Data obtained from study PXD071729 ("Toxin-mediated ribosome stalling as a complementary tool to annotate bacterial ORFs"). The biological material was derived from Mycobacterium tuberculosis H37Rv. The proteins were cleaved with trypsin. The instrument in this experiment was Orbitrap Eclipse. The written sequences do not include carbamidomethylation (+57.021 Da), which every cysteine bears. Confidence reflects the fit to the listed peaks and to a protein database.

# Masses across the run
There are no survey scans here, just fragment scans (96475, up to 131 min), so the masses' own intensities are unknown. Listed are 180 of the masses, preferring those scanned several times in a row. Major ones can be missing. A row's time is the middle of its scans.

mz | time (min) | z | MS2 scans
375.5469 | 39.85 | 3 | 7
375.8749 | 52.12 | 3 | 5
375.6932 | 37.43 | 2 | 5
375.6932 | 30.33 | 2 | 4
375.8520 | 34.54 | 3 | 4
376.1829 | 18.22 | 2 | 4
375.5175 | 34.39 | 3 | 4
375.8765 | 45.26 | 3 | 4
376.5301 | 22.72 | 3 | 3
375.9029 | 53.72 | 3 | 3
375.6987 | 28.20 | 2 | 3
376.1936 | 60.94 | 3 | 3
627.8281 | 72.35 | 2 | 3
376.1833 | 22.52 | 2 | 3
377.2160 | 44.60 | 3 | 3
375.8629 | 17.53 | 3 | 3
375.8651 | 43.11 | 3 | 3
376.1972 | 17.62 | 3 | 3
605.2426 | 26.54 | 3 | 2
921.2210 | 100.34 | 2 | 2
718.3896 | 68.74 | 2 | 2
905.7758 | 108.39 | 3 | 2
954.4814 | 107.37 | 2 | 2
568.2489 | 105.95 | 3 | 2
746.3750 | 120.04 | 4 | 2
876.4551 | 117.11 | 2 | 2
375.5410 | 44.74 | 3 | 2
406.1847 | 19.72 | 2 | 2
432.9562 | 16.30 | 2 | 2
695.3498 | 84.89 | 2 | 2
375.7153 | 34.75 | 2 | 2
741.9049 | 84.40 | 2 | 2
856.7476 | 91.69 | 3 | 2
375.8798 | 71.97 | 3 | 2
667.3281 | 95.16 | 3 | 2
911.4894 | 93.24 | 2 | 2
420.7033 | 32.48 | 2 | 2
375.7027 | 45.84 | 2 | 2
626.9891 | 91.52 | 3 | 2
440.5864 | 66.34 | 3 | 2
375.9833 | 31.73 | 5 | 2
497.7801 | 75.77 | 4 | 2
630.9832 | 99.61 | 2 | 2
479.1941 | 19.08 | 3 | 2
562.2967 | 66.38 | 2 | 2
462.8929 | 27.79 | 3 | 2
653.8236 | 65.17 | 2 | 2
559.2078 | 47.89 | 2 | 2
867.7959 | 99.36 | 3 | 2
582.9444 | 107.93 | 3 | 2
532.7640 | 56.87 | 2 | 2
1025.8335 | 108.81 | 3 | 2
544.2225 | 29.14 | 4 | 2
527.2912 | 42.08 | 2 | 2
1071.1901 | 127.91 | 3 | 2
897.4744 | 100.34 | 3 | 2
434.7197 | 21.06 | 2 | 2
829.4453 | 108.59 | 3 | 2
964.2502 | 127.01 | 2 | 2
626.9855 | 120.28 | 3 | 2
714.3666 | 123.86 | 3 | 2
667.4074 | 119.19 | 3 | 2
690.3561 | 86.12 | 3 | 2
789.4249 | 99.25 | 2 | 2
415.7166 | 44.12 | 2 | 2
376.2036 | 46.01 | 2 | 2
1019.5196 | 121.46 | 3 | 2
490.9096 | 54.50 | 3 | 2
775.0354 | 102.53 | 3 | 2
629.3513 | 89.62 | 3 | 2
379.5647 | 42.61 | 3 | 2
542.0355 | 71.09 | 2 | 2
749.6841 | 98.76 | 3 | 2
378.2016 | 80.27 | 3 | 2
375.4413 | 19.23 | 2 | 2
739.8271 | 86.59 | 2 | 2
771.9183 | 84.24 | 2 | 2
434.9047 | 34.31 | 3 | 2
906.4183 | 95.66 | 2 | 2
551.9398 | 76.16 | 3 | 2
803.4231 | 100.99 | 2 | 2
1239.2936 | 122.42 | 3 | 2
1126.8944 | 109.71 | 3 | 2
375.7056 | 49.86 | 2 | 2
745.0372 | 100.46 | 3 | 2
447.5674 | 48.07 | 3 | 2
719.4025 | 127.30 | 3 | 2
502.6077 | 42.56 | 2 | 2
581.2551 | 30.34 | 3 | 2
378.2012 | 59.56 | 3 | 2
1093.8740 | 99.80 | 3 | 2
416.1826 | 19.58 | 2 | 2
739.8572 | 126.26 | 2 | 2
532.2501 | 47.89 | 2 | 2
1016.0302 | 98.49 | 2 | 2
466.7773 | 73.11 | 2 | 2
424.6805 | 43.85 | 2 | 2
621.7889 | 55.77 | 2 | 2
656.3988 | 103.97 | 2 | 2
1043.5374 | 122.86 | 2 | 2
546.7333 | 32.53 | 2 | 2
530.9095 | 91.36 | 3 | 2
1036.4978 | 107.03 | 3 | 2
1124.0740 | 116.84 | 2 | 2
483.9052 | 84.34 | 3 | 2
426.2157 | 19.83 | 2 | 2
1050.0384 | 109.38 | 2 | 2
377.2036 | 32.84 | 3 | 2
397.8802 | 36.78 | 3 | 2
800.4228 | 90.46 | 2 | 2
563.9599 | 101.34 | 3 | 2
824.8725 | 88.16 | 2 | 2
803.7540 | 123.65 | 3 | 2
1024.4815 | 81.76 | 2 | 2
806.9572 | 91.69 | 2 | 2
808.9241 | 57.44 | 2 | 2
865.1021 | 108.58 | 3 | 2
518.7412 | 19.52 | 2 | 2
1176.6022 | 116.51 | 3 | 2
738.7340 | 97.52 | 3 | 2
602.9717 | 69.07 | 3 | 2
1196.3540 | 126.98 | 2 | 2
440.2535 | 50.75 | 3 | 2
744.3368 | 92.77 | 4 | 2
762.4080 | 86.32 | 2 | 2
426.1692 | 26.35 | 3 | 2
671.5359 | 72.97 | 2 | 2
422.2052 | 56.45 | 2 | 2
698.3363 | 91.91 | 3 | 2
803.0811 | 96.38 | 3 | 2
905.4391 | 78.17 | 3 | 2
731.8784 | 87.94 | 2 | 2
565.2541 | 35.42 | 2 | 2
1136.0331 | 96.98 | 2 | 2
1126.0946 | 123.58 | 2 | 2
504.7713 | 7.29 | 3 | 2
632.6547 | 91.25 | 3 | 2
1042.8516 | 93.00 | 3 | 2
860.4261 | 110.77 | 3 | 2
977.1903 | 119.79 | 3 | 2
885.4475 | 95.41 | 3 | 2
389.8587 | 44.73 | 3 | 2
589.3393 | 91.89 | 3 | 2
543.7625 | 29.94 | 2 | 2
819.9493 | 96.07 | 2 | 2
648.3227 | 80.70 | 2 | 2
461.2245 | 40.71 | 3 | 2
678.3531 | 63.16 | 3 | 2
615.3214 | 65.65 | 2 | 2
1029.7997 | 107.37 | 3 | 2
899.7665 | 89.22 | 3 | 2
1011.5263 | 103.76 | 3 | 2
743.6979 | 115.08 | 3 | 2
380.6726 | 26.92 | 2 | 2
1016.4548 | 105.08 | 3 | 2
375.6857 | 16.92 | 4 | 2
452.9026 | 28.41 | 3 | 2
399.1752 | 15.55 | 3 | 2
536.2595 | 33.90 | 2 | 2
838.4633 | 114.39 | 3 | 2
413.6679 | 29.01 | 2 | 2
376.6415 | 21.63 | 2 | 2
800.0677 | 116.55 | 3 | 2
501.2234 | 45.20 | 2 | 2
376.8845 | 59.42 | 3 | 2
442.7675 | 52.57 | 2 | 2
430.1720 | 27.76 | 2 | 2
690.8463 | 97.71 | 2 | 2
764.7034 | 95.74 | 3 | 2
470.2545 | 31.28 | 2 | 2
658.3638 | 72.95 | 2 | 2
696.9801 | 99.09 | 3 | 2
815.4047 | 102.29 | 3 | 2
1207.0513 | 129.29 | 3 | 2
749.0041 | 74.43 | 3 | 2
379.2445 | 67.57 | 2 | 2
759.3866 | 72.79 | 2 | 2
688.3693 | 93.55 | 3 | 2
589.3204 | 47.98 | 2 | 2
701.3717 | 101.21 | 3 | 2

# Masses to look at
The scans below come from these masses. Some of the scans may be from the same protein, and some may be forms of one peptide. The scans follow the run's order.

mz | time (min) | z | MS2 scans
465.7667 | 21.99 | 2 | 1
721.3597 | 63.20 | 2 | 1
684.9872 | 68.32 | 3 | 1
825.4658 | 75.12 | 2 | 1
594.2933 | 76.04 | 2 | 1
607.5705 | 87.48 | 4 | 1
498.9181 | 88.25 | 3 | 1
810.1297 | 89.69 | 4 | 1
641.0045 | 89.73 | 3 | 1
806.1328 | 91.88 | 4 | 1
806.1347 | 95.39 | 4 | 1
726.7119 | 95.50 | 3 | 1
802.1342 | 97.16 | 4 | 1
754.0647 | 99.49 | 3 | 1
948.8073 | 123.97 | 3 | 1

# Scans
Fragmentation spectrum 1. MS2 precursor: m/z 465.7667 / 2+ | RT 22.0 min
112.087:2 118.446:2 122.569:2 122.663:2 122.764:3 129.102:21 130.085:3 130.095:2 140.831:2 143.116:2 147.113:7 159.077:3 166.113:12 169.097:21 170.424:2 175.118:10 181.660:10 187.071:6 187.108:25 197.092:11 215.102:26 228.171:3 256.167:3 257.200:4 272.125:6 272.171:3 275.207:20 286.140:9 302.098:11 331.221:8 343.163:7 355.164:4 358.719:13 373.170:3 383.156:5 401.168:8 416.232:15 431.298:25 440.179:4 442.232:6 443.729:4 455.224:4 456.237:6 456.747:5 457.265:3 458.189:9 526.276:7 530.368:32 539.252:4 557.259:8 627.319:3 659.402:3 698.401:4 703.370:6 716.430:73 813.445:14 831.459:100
Rank 1: VDGEVGVKK (99%)
Protein: Fructose-bisphosphate aldolase (fba, P9WQA3)
Explained peaks: 129.102 y1-H2O | 130.085 y1-NH3 | 147.113 y1 | 159.077 internal GE-CO | 187.071 internal GE | 187.108 a2 | 197.092 b2-H2O | 215.102 b2 | 228.171 internal VK | 256.167 internal VGV | 257.200 y2-H2O | 272.125 b3 | 275.207 y2 | 286.140 internal GEV | 302.098 internal DGE | 343.163 internal GEVG | 358.719 y7 2+ | 373.170 a4 | 383.156 b4-H2O | 401.168 b4 | 416.232 y8 2+ | 431.298 y4 | 530.368 y5 | 539.252 b6-H2O | 557.259 b6 | 659.402 y6 | 716.430 y7 | 813.445 y8-H2O | 831.459 y8

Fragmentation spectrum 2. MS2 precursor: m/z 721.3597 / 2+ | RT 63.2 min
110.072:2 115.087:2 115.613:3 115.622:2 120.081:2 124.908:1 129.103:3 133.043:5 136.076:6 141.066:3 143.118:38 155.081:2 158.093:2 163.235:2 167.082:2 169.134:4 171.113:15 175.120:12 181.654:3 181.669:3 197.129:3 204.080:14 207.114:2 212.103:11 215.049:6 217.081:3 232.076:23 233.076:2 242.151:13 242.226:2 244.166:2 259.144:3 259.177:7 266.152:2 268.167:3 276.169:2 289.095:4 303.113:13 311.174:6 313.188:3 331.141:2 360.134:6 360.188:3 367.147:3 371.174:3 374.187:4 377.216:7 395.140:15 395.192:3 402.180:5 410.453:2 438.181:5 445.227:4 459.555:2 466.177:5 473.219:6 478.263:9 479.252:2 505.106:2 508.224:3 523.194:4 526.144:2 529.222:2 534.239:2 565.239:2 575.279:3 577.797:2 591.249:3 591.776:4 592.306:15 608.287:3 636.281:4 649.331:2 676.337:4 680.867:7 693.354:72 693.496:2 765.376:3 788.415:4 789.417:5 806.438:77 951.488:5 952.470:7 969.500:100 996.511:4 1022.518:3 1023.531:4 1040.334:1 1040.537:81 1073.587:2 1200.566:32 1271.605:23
Rank 1: GIACAYLTNTTTR (99%)
Protein: Haloacid dehalogenase-like hydrolase domain-containing protein 2 (Rv1225c, O33221)
Explained peaks: 133.043 C(cam) immonium | 136.076 Y immonium | 143.118 a2 | 158.093 y1-NH3 | 171.113 b2 | 175.120 y1 | 204.080 internal AC-CO | 232.076 internal AC | 242.151 b3 | 259.144 y2-NH3 | 276.169 y2 | 303.113 internal ACA | 360.188 y3-NH3 | 374.187 a4 | 377.216 y3 | 395.140 internal CAY | 402.180 b4 | 466.177 internal ACAY | 473.219 b5 | 478.263 y4 | 508.224 internal CAYL | 575.279 y5-NH3 | 591.776 y10-H2O 2+ | 592.306 y5 | 608.287 a6 | 636.281 b6 | 693.354 y6 | 789.417 y7-NH3 | 806.438 y7 | 951.488 y8-H2O | 952.470 y8-NH3 | 969.500 y8 | 1022.518 y9-H2O | 1040.537 y9 | 1200.566 y10 | 1271.605 y11

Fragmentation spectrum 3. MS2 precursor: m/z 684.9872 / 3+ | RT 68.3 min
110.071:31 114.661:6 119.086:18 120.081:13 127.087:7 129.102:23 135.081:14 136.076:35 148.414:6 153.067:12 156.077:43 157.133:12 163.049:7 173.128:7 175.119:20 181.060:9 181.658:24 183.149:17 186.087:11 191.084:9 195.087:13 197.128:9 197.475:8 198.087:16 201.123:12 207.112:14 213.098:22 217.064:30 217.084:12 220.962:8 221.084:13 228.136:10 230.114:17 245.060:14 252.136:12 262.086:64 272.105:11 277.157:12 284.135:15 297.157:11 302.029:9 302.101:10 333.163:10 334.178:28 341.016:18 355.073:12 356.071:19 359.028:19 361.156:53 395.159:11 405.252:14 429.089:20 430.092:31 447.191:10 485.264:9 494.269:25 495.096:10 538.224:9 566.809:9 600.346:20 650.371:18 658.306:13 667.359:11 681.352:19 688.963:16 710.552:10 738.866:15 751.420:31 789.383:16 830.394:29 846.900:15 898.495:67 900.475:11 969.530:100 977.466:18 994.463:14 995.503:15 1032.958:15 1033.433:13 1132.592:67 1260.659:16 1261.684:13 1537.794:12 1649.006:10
Rank 1: M(ox)NVDTDTQYAFTRPIAGH (99%)
Protein: Fructose-bisphosphate aldolase (fba, P9WQA3)
Explained peaks: 110.071 H immonium | 120.081 F immonium | 136.076 Y immonium | 156.077 y1 | 195.087 y2-H2O | 198.087 b2-CH4SO | 213.098 y2 | 217.084 internal DT | 230.114 internal TQ | 245.060 b2-NH3 | 262.086 b2 | 284.135 y3 | 297.157 b3-CH4SO | 333.163 a3 | 361.156 b3 | 485.264 y9 2+ | 494.269 y5 | 566.809 y10 2+ | 650.371 y6 | 681.352 y12 2+ | 738.866 y13 2+ | 751.420 y7 | 789.383 y14 2+ | 846.900 y15 2+ | 898.495 y8 | 969.530 y9 | 1132.592 y10 | 1260.659 y11

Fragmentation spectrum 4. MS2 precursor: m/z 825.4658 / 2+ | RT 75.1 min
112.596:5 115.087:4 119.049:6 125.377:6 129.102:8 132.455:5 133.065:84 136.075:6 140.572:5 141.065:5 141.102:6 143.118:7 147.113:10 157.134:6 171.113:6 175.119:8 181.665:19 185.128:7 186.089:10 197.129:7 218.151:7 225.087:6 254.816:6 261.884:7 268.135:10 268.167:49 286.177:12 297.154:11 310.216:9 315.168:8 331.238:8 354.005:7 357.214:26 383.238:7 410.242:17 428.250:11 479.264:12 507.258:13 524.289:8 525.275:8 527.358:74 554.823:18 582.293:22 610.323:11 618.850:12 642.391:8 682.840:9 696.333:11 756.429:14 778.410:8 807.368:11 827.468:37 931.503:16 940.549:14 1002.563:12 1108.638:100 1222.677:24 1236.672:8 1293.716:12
Rank 1: ATIAANPAIANDPVLAK (99%)
Protein: Conserved protein (Rv1194c, O05296)
Explained peaks: 129.102 y1-H2O | 147.113 y1 | 157.134 internal IA-CO | 185.128 internal IA | 186.089 internal AN | 197.129 internal PV | 218.151 y2 | 268.167 b3-H2O | 286.177 b3 | 310.216 internal PVL | 331.238 y3 | 357.214 b4 | 410.242 b5-H2O | 428.250 b5 | 524.289 b6-H2O | 525.275 b6-NH3 | 527.358 y5 | 554.823 y11 2+ | 582.293 internal PAIAND | 642.391 y6 | 756.429 y7 | 827.468 y8 | 940.549 y9 | 1108.638 y11 | 1222.677 y12 | 1293.716 y13

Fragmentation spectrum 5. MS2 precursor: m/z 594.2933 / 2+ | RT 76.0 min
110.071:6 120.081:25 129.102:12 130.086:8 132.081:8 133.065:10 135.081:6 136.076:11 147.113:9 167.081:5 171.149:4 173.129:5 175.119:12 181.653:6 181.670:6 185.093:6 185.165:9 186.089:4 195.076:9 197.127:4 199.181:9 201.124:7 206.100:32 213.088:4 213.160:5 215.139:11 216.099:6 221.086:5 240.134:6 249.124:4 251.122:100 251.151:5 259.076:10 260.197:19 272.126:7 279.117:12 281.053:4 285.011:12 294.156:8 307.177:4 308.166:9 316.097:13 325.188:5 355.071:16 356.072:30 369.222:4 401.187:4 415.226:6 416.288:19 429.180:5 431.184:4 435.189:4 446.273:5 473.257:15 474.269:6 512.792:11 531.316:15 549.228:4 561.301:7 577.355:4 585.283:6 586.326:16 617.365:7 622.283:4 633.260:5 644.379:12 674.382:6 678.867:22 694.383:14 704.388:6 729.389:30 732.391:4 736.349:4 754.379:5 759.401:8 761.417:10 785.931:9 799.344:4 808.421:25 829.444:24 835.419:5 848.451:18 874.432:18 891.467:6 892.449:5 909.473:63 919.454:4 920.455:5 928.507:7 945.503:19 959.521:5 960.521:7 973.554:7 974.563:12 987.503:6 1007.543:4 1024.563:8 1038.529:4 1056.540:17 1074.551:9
Rank 1: MFTNYDGVLK (99%)
Protein: Fructose-bisphosphate aldolase (fba, P9WQA3)
Explained peaks: 120.081 F immonium | 129.102 y1-H2O | 130.086 y1-NH3 | 136.076 Y immonium | 147.113 y1 | 251.122 a2 | 260.197 y2 | 272.126 internal DGV | 279.117 b2 | 416.288 y4 | 435.189 internal YDGV | 531.316 y5 | 585.283 parent-H2O 2+ | 694.383 y6 | 808.421 y7 | 891.467 y8-H2O | 892.449 y8-NH3 | 909.473 y8 | 1038.529 y9-H2O | 1056.540 y9

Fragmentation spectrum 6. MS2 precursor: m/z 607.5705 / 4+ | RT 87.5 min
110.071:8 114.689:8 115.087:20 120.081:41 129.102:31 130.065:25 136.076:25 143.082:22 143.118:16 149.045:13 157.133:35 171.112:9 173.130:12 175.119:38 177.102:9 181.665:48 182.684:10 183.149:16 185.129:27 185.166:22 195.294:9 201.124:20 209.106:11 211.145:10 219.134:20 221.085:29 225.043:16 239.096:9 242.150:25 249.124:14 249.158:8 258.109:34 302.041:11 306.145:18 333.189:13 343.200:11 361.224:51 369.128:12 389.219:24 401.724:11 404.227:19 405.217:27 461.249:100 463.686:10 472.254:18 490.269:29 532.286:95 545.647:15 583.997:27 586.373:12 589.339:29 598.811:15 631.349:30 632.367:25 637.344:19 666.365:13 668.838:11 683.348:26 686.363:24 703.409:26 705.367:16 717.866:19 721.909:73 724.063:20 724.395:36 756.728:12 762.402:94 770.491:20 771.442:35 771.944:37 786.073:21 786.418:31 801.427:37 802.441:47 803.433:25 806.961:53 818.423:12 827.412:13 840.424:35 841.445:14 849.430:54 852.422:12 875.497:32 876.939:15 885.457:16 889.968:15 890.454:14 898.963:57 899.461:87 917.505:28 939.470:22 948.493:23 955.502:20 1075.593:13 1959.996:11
Rank 1: AADLFCHAVGSTRPLTVVAGAASR (99%)
Protein: Conserved protein (Rv1194c, O05296)
Explained peaks: 110.071 H immonium | 115.087 a2 | 120.081 F immonium | 143.082 b2 | 143.118 internal AV-CO | 171.112 internal AV | 173.130 internal TV-CO | 175.119 y1 | 183.149 internal PL-CO | 201.124 internal TV | 209.106 internal HA | 211.145 internal PL | 258.109 b3 | 333.189 y3 | 404.227 y4 | 461.249 y5 | 532.286 y6 | 583.997 y18 3+ | 631.349 y7 | 637.344 y19 3+ | 686.363 y20 3+ | 721.909 y15 2+ | 724.063 y21 3+ | 724.395 y21 3+ isotope | 762.402 y22 3+ | 771.442 y16 2+ | 771.944 y16 2+ isotope | 786.073 y23 3+ | 806.961 y17 2+ | 840.424 b16-H2O 2+ | 849.430 b16 2+ | 875.497 y18 2+ | 889.968 b17-H2O 2+ | 890.454 b17-NH3 2+ | 898.963 b17 2+ | 899.461 b17 2+ isotope | 948.493 b18 2+ | 955.502 y19 2+

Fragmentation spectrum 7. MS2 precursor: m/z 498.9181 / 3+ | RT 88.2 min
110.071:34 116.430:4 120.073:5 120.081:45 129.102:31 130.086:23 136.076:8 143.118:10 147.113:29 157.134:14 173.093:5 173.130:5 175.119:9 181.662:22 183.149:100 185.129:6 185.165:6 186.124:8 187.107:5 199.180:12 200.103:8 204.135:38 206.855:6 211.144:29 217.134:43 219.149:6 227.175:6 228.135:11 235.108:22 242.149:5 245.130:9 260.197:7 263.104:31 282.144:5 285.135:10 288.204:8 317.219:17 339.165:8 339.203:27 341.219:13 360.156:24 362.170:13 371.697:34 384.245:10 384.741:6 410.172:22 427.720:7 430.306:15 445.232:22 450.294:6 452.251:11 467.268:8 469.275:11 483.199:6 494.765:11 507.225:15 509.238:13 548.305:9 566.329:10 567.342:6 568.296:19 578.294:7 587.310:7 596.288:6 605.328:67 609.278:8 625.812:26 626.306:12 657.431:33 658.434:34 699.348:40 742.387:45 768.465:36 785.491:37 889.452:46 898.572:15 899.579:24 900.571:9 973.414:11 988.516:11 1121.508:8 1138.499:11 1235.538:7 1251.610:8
Rank 1: PFDFVFHGGSGSLK (99%)
Protein: Fructose-bisphosphate aldolase (fba, P9WQA3)
Explained peaks: 110.071 H immonium | 120.081 F immonium | 129.102 y1-H2O | 130.086 y1-NH3 | 147.113 y1 | 217.134 a2 | 245.130 b2 | 260.197 y2 | 360.156 b3 | 362.170 internal DFV | 371.697 y8 2+ | 410.172 internal FDF | 445.232 y9 2+ | 494.765 y10 2+ | 507.225 b4 | 509.238 internal FDFV | 548.305 y6 | 568.296 y11 2+ | 587.310 y7-H2O | 605.328 y7 | 609.278 b12-H2O 2+ | 625.812 y12 2+ | 699.348 y13 2+ | 742.387 y8 | 889.452 y9 | 988.516 y10 | 1235.538 b12

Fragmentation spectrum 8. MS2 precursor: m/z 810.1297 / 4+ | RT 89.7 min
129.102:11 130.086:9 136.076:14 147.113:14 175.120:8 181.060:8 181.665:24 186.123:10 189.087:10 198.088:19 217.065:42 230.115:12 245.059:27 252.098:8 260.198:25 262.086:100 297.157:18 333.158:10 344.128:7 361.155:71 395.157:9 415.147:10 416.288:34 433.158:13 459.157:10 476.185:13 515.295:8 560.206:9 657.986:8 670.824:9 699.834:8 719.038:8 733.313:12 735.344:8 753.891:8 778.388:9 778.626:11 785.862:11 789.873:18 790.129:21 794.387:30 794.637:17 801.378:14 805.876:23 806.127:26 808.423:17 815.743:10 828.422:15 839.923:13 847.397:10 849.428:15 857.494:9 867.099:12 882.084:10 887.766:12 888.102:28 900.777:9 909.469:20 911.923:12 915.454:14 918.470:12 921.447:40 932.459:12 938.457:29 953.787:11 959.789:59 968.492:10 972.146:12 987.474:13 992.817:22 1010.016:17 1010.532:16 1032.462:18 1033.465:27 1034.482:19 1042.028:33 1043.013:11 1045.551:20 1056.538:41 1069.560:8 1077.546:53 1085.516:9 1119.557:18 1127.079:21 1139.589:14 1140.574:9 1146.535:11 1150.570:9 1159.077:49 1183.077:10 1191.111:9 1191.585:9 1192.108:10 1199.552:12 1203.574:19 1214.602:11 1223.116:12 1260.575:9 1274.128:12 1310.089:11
Against scan 3, the neutral mass is about 1184.55 Da heavier. Recurring here: that scan's b2 and b3. Shifted by that mass, divided by the ion's charge: scan 3's y9 2+ to 1077.546 (y19 2+ here), y10 2+ to 1159.077 (y20 2+ here).
Rank 1: M(ox)NVDTDTQYAFTRPIAGHM(ox)FTNYDGVLK (99%)
Protein: Fructose-bisphosphate aldolase (fba, P9WQA3)
Explained peaks: 129.102 y1-H2O | 130.086 y1-NH3 | 136.076 Y immonium | 147.113 y1 | 198.088 b2-CH4SO | 230.115 internal TQ | 245.059 b2-NH3 | 260.198 y2 | 262.086 b2 | 297.157 b3-CH4SO | 333.158 a3 | 344.128 b3-NH3 | 361.155 b3 | 416.288 y4 | 433.158 internal DTDT | 459.157 b4-NH3 | 476.185 b4 | 560.206 b5-NH3 | 670.824 y11 2+ | 805.876 parent-NH3 4+ | 806.127 parent-NH3 4+ isotope | 808.423 y7 | 815.743 y21 3+ | 839.923 y15 2+ | 849.428 y22 3+ | 887.766 y23 3+ | 888.102 y23 3+ isotope | 909.469 y8 | 911.923 b16-H2O 2+ | 921.447 y24 3+ | 959.789 y25 3+ | 968.492 y17 2+ | 992.817 y26 3+ | 1042.028 y18 2+ | 1045.551 y19-CH4SO 2+ | 1056.538 y9 | 1077.546 y19 2+ | 1127.079 y20-CH4SO 2+ | 1150.570 y20-NH3 2+ | 1159.077 y20 2+ | 1191.111 y21-CH4SO 2+ | 1203.574 y10 | 1214.602 y21-NH3 2+ | 1223.116 y21 2+

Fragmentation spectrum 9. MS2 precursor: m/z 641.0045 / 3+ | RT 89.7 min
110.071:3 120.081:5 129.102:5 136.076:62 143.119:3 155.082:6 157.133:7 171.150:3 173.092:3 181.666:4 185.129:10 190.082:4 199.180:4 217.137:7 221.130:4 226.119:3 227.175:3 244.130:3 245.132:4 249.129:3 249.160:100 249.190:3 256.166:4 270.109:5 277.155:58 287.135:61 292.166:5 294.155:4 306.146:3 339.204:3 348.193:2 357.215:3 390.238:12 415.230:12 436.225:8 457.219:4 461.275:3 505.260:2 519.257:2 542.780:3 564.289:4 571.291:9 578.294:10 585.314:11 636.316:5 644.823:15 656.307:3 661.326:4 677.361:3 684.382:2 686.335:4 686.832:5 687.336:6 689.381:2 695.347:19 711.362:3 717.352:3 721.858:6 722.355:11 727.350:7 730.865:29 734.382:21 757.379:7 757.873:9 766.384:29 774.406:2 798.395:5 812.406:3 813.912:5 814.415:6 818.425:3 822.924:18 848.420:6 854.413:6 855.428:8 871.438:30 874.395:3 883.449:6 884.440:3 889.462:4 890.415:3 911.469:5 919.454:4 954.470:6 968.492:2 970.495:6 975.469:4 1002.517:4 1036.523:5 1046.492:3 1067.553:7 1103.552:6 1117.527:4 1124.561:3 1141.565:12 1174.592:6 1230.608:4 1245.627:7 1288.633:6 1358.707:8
Rank 1: YLLAATFGNVHGVYKPGN (99%)
Protein: Fructose-bisphosphate aldolase (fba, P9WQA3)
Explained peaks: 110.071 H immonium | 120.081 F immonium | 136.076 Y immonium | 155.082 internal PG | 157.133 internal LA-CO | 173.092 internal AT | 185.129 internal LA | 190.082 y2 | 199.180 internal LL-CO | 226.119 internal AAT-H2O | 227.175 internal LL | 244.130 internal AAT | 249.160 a2 | 256.166 internal LAA | 270.109 y3-NH3 | 277.155 b2 | 287.135 y3 | 292.166 internal YK | 294.155 internal VHG | 306.146 internal TFG | 357.215 internal LAAT | 390.238 b3 | 415.230 y4 | 436.225 y8 2+ | 457.219 internal HGVY | 461.275 b4 | 542.780 y10 2+ | 571.291 y11 2+ | 578.294 y5 | 585.314 b11-H2O 2+ | 636.316 y12-NH3 2+ | 644.823 y12 2+ | 677.361 y6 | 686.335 y13-H2O 2+ | 686.832 y13-NH3 2+ | 687.336 y13-NH3 2+ isotope | 695.347 y13 2+ | 717.352 y7-NH3 | 721.858 y14-H2O 2+ | 722.355 y14-NH3 2+ | 730.865 y14 2+ | 734.382 y7 | 757.379 y15-H2O 2+ | 757.873 y15-NH3 2+ | 766.384 y15 2+ | 813.912 y16-H2O 2+ | 814.415 y16-NH3 2+ | 822.924 y16 2+ | 854.413 y8-NH3 | 871.438 y8 | 1141.565 y11 | 1288.633 y12

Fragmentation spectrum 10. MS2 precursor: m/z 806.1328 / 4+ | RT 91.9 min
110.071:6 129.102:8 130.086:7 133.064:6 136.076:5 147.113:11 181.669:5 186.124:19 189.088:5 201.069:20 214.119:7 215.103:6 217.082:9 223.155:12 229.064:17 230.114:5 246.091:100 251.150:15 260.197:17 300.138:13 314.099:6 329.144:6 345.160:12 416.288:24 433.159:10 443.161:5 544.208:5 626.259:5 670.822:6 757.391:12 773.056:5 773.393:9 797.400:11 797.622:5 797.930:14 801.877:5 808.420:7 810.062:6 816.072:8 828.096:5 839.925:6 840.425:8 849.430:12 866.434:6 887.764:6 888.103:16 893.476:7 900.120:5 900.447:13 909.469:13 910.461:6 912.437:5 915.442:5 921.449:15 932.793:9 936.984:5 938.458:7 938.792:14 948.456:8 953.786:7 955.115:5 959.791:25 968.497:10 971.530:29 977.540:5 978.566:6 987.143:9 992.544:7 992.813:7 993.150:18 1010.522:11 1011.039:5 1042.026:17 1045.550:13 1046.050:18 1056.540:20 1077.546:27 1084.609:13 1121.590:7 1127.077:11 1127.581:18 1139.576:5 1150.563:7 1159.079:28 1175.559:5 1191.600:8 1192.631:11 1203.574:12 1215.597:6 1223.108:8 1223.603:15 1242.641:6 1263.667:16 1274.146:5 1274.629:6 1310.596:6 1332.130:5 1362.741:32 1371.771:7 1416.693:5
Relative to scan 8, the neutral mass is about 15.99 Da lighter. Recurring here: scan 8's y19 2+, y20 2+, y21 2+, y22 3+, y23 3+, y24 3+, y25 3+ and y26 3+. Moved by the same mass: that scan's b2 to 246.091, b3 to 345.160.
Rank 1: MNVDTDTQYAFTRPIAGHM(ox)FTNYDGVLK (99%)
Protein: Fructose-bisphosphate aldolase (fba, P9WQA3)
Explained peaks: 110.071 H immonium | 129.102 y1-H2O | 130.086 y1-NH3 | 136.076 Y immonium | 147.113 y1 | 186.124 internal NV-CO | 189.088 internal DT-CO | 214.119 internal NV | 215.103 internal VD | 217.082 internal DT | 229.064 b2-NH3 | 230.114 internal TQ | 246.091 b2 | 260.197 y2 | 329.144 internal NVD | 345.160 b3 | 416.288 y4 | 433.159 internal DTDT | 443.161 b4-NH3 | 544.208 b5-NH3 | 670.822 y11 2+ | 773.056 y20 3+ | 773.393 y20 3+ isotope | 801.877 parent-NH3 4+ | 808.420 y7 | 839.925 y15 2+ | 840.425 y15 2+ isotope | 849.430 y22 3+ | 887.764 y23 3+ | 888.103 y23 3+ isotope | 909.469 y8 | 921.449 y24 3+ | 959.791 y25 3+ | 968.497 y17 2+ | 992.813 y26 3+ | 993.150 y26 3+ isotope | 1042.026 y18 2+ | 1045.550 y19-CH4SO 2+ | 1046.050 y19-CH4SO 2+ isotope | 1056.540 y9 | 1077.546 y19 2+ | 1127.077 y20-CH4SO 2+ | 1127.581 y20-CH4SO 2+ isotope | 1139.576 y10-CH4SO | 1150.563 y20-NH3 2+ | 1159.079 y20 2+ | 1203.574 y10 | 1223.108 y21 2+ | 1223.603 y21 2+ isotope

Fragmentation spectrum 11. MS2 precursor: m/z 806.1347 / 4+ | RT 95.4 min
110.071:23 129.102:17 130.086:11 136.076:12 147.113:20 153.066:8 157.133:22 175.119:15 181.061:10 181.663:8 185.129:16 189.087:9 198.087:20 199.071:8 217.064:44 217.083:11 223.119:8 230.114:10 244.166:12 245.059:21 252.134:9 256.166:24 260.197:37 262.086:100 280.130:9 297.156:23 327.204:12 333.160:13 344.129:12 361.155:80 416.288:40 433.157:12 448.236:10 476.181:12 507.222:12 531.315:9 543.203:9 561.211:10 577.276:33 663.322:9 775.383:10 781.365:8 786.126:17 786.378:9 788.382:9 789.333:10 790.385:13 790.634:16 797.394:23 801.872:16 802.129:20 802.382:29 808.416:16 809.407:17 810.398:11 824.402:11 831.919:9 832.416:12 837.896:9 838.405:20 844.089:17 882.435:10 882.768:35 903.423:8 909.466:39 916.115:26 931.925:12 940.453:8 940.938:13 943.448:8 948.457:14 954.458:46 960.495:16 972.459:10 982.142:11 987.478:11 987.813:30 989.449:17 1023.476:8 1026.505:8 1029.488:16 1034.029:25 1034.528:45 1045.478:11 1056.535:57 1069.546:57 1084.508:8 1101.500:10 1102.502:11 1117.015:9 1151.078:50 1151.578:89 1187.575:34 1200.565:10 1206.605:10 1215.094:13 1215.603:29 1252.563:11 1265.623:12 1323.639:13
Same precursor as scan 10, but 4 min later. A modification may sit on another residue here, which would move the fragments between the two sites. Recurring here: scan 10's y1, y2, y4, y7, y8 and y9.
Rank 1: M(ox)NVDTDTQYAFTRPIAGHMFTNYDGVLK (99%)
Protein: Fructose-bisphosphate aldolase (fba, P9WQA3)
Explained peaks: 110.071 H immonium | 129.102 y1-H2O | 130.086 y1-NH3 | 136.076 Y immonium | 147.113 y1 | 157.133 internal IA-CO | 185.129 internal IA | 189.087 internal DT-CO | 198.087 b2-CH4SO | 199.071 internal DT-H2O | 217.083 internal DT | 230.114 internal TQ | 245.059 b2-NH3 | 260.197 y2 | 262.086 b2 | 297.156 b3-CH4SO | 333.160 a3 | 344.129 b3-NH3 | 361.155 b3 | 416.288 y4 | 433.157 internal DTDT | 476.181 b4 | 531.315 y5 | 801.872 parent-NH3 4+ | 802.129 parent-NH3 4+ isotope | 802.382 parent-NH3 4+ 2nd isotope | 808.416 y7 | 831.919 y15 2+ | 832.416 y15 2+ isotope | 844.089 y22 3+ | 882.435 y23 3+ | 909.466 y8 | 916.115 y24 3+ | 940.938 b17-NH3 2+ | 954.458 y25 3+ | 960.495 y17 2+ | 987.478 y26 3+ | 987.813 y26 3+ isotope | 1034.029 y18 2+ | 1034.528 y18 2+ isotope | 1056.535 y9 | 1069.546 y19 2+ | 1151.078 y20 2+ | 1151.578 y20 2+ isotope | 1187.575 y10 | 1206.605 y21-NH3 2+ | 1265.623 y22 2+

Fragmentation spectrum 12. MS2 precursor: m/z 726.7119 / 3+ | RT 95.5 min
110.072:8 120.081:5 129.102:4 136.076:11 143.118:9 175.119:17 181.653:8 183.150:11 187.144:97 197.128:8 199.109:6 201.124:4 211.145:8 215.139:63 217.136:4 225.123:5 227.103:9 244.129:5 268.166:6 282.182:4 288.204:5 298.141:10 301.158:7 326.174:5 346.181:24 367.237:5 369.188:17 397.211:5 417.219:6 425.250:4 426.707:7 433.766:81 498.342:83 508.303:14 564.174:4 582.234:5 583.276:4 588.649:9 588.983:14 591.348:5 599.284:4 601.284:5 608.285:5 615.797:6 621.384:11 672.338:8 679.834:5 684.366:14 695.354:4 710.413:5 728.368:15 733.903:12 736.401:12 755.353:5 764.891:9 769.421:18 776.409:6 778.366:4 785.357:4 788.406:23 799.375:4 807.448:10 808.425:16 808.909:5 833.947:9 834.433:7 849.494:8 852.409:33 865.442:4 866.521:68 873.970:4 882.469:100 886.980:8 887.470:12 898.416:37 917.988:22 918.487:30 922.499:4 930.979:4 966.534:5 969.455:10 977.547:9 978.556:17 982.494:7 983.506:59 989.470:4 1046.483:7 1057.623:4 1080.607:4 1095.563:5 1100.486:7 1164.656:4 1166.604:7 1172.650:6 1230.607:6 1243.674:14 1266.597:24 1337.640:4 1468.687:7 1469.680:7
Rank 1: VGYSPIDGPESVGLADLPHVR (75%); alternatively another sequence or form (25%)
Protein: Uncharacterized protein (ERS007657_00786, A0A654TXJ5), if the peptide is right
Explained peaks: 110.072 H immonium | 129.102 a2 | 136.076 Y immonium | 175.119 y1 | 508.303 y4 | 621.384 y5 | 736.401 y6 | 807.448 y7 | 977.547 y9
Probable co-eluting peptide: TIMAPEAVGESLDPRDPLLR, 3+, precursor 727.39. Ions: 215.139 b2 | 288.204 y2 | 346.181 b3 | 417.219 b4 | 498.342 y4 | 866.521 y7

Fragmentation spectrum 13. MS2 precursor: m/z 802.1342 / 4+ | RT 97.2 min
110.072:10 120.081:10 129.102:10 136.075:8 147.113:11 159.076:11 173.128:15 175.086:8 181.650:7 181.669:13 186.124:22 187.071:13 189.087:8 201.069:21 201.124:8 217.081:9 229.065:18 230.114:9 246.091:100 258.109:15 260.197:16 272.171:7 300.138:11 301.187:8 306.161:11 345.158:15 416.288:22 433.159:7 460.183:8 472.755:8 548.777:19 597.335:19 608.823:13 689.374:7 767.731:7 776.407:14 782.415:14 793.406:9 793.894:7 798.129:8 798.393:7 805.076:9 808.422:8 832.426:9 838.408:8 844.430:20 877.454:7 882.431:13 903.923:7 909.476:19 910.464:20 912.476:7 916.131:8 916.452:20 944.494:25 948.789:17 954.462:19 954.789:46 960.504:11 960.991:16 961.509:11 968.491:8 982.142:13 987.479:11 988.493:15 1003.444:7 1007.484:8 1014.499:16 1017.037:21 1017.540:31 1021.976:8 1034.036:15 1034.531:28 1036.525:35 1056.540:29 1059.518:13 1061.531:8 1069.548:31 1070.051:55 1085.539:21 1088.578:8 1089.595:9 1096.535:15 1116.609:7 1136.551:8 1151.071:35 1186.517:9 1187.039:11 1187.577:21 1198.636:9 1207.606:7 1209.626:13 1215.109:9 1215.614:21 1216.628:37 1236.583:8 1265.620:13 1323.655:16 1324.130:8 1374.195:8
Compared with scan 10, the neutral mass is about 15.99 Da lighter. Recurring here: that scan's b2, b3, y1, y2, y4, y7, y8 and y9. Shifted by that mass, divided by the ion's charge: that scan's y10 to 1187.577, y17 2+ to 960.504, y18 2+ to 1034.036, y19 2+ to 1069.548, y20 2+ to 1151.071.
Rank 1: MNVDTDTQYAFTRPIAGHMFTNYDGVLK (99%)
Protein: Fructose-bisphosphate aldolase (fba, P9WQA3)
Explained peaks: 110.072 H immonium | 120.081 F immonium | 129.102 y1-H2O | 136.075 Y immonium | 147.113 y1 | 229.065 b2-NH3 | 246.091 b2 | 260.197 y2 | 345.158 b3 | 416.288 y4 | 433.159 internal DTDT | 460.183 b4 | 767.731 y20 3+ | 808.422 y7 | 882.431 y23 3+ | 903.923 b16-H2O 2+ | 909.476 y8 | 916.131 y24 3+ | 954.462 y25 3+ | 954.789 y25 3+ isotope | 960.504 y17 2+ | 987.479 y26 3+ | 1034.036 y18 2+ | 1034.531 y18 2+ isotope | 1056.540 y9 | 1069.548 y19 2+ | 1070.051 y19 2+ isotope | 1151.071 y20 2+ | 1187.577 y10 | 1215.109 y21 2+ | 1215.614 y21 2+ isotope | 1265.620 y22 2+
Probable co-eluting peptide: VGVTGNPANTNALIAMTNAPDIPR, 3+, precursor 803.09. Ions: 272.171 y2 | 597.335 y5 | 782.415 y7 | 1014.499 y9 | 1085.539 y10 | 1096.535 b12 | 1209.626 b13

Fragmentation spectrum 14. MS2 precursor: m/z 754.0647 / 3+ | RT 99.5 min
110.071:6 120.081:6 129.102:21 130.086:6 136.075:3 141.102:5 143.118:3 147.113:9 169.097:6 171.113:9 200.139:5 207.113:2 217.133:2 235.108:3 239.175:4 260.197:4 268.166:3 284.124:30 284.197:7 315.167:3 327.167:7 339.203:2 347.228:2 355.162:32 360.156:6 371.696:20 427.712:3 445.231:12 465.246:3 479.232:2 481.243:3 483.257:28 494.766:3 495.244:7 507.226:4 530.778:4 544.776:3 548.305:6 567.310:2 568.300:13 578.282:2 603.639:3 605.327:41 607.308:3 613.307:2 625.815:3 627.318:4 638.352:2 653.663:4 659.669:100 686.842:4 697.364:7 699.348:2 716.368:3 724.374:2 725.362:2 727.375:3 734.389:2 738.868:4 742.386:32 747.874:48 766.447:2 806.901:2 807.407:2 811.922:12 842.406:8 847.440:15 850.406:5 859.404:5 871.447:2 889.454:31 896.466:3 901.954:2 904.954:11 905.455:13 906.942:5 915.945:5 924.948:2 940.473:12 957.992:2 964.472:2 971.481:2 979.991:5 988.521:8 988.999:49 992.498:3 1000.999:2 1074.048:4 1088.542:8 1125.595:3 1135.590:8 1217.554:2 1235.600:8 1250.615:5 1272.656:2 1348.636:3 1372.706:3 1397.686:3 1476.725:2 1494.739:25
Relative to scan 7, the neutral mass is about 765.44 Da heavier. Recurring here: scan 7's y8 2+, y9, y9 2+, y10, y10 2+, y11 2+, y12 2+ and y13 2+. Moved by the same mass: scan 7's b3 to 1125.595 (b11 here), b4 to 1272.656 (b12 here).
Rank 1: LGLPADAKPFDFVFHGGSGSLK (99%)
Protein: Fructose-bisphosphate aldolase (fba, P9WQA3)
Explained peaks: 110.071 H immonium | 120.081 F immonium | 129.102 y1-H2O | 130.086 y1-NH3 | 141.102 internal PA-CO | 143.118 a2 | 147.113 y1 | 169.097 internal PA | 171.113 b2 | 200.139 internal AK | 260.197 y2 | 268.166 internal GLP | 284.124 internal PAD | 284.197 b3 | 315.167 internal DAK | 339.203 internal GLPA | 347.228 y3 | 355.162 internal PADA | 360.156 internal PFD | 371.696 y8 2+ | 445.231 y9 2+ | 483.257 internal PADAK | 494.766 y10 2+ | 507.226 internal PFDF | 548.305 y6 | 567.310 b6 | 568.300 y11 2+ | 605.327 y7 | 625.815 y12 2+ | 638.352 b7 | 659.669 y19 3+ | 697.364 y20 3+ | 699.348 y13 2+ | 716.368 y21 3+ | 724.374 y8-H2O | 725.362 y8-NH3 | 738.868 y14-H2O 2+ | 742.386 y8 | 747.874 y14 2+ | 766.447 b8 | 811.922 y15 2+ | 847.440 y16 2+ | 871.447 y9-H2O | 889.454 y9 | 904.954 y17 2+ | 905.455 y17 2+ isotope | 940.473 y18 2+ | 979.991 y19-H2O 2+ | 988.521 y10 | 988.999 y19 2+ | 1000.999 b20 2+ | 1074.048 y21 2+ | 1125.595 b11 | 1135.590 y11 | 1250.615 y12 | 1272.656 b12 | 1397.686 y13 | 1476.725 y14-H2O | 1494.739 y14

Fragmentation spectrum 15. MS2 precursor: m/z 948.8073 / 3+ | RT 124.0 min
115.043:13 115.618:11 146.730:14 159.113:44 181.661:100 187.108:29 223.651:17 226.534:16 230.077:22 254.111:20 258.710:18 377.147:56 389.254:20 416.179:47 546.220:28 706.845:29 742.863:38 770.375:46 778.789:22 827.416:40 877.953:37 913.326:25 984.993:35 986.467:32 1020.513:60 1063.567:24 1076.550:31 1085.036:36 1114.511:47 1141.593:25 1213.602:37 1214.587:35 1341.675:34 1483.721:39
Rank 1: SVNDFIEATLTGIAAQVQSEHDELTR (99%)
Protein: Conserved protein (Rv1194c, O05296)
Explained peaks: 159.113 a2 | 187.108 b2 | 230.077 internal ND | 377.147 internal NDF | 389.254 y3 | 416.179 b4 | 546.220 b5-NH3 | 706.845 y12 2+ | 770.375 y6 | 827.416 y15 2+ | 877.953 y16 2+ | 984.993 y18 2+ | 986.467 y8 | 1020.513 y19 2+ | 1076.550 y20-NH3 2+ | 1085.036 y20 2+ | 1114.511 y9 | 1141.593 y21 2+ | 1213.602 y10 | 1483.721 y13

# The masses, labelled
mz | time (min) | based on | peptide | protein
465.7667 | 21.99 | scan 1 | VDGEVGVKK | fba
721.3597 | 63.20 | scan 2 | GIACAYLTNTTTR | Haloacid dehalogenase-like hydrolase domain-containing protein 2 (O33221)
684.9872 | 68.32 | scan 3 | M(ox)NVDTDTQYAFTRPIAGH | fba
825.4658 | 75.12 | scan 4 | ATIAANPAIANDPVLAK | Conserved protein (O05296)
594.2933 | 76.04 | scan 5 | MFTNYDGVLK | fba
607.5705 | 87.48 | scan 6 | AADLFCHAVGSTRPLTVVAGAASR | Conserved protein (O05296)
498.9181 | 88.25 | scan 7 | PFDFVFHGGSGSLK | fba
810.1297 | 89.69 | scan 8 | M(ox)NVDTDTQYAFTRPIAGHM(ox)FTNYDGVLK | fba
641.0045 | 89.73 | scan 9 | YLLAATFGNVHGVYKPGN | fba
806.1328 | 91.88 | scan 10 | MNVDTDTQYAFTRPIAGHM(ox)FTNYDGVLK | fba
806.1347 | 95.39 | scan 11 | M(ox)NVDTDTQYAFTRPIAGHMFTNYDGVLK | fba
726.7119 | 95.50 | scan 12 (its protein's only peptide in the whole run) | VGYSPIDGPESVGLADLPHVR (uncertain) | Uncharacterized protein (A0A654TXJ5), if the peptide is right (rests on one peptide)
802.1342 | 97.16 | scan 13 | MNVDTDTQYAFTRPIAGHMFTNYDGVLK | fba
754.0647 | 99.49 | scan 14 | LGLPADAKPFDFVFHGGSGSLK | fba
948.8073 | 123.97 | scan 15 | SVNDFIEATLTGIAAQVQSEHDELTR | Conserved protein (O05296)

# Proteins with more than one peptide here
- Scans 1, 3, 5, 7, 8, 9, 10, 11, 13 and 14: 7 peptides of Fructose-bisphosphate aldolase (fba, P9WQA3). These scans cover residues 202-219, 238-259 and 273-309 of its 344 residues.
- Scans 4, 6 and 15: 3 peptides of Conserved protein (Rv1194c, O05296). These scans cover residues 35-51, 139-164 and 220-243 of its 421 residues.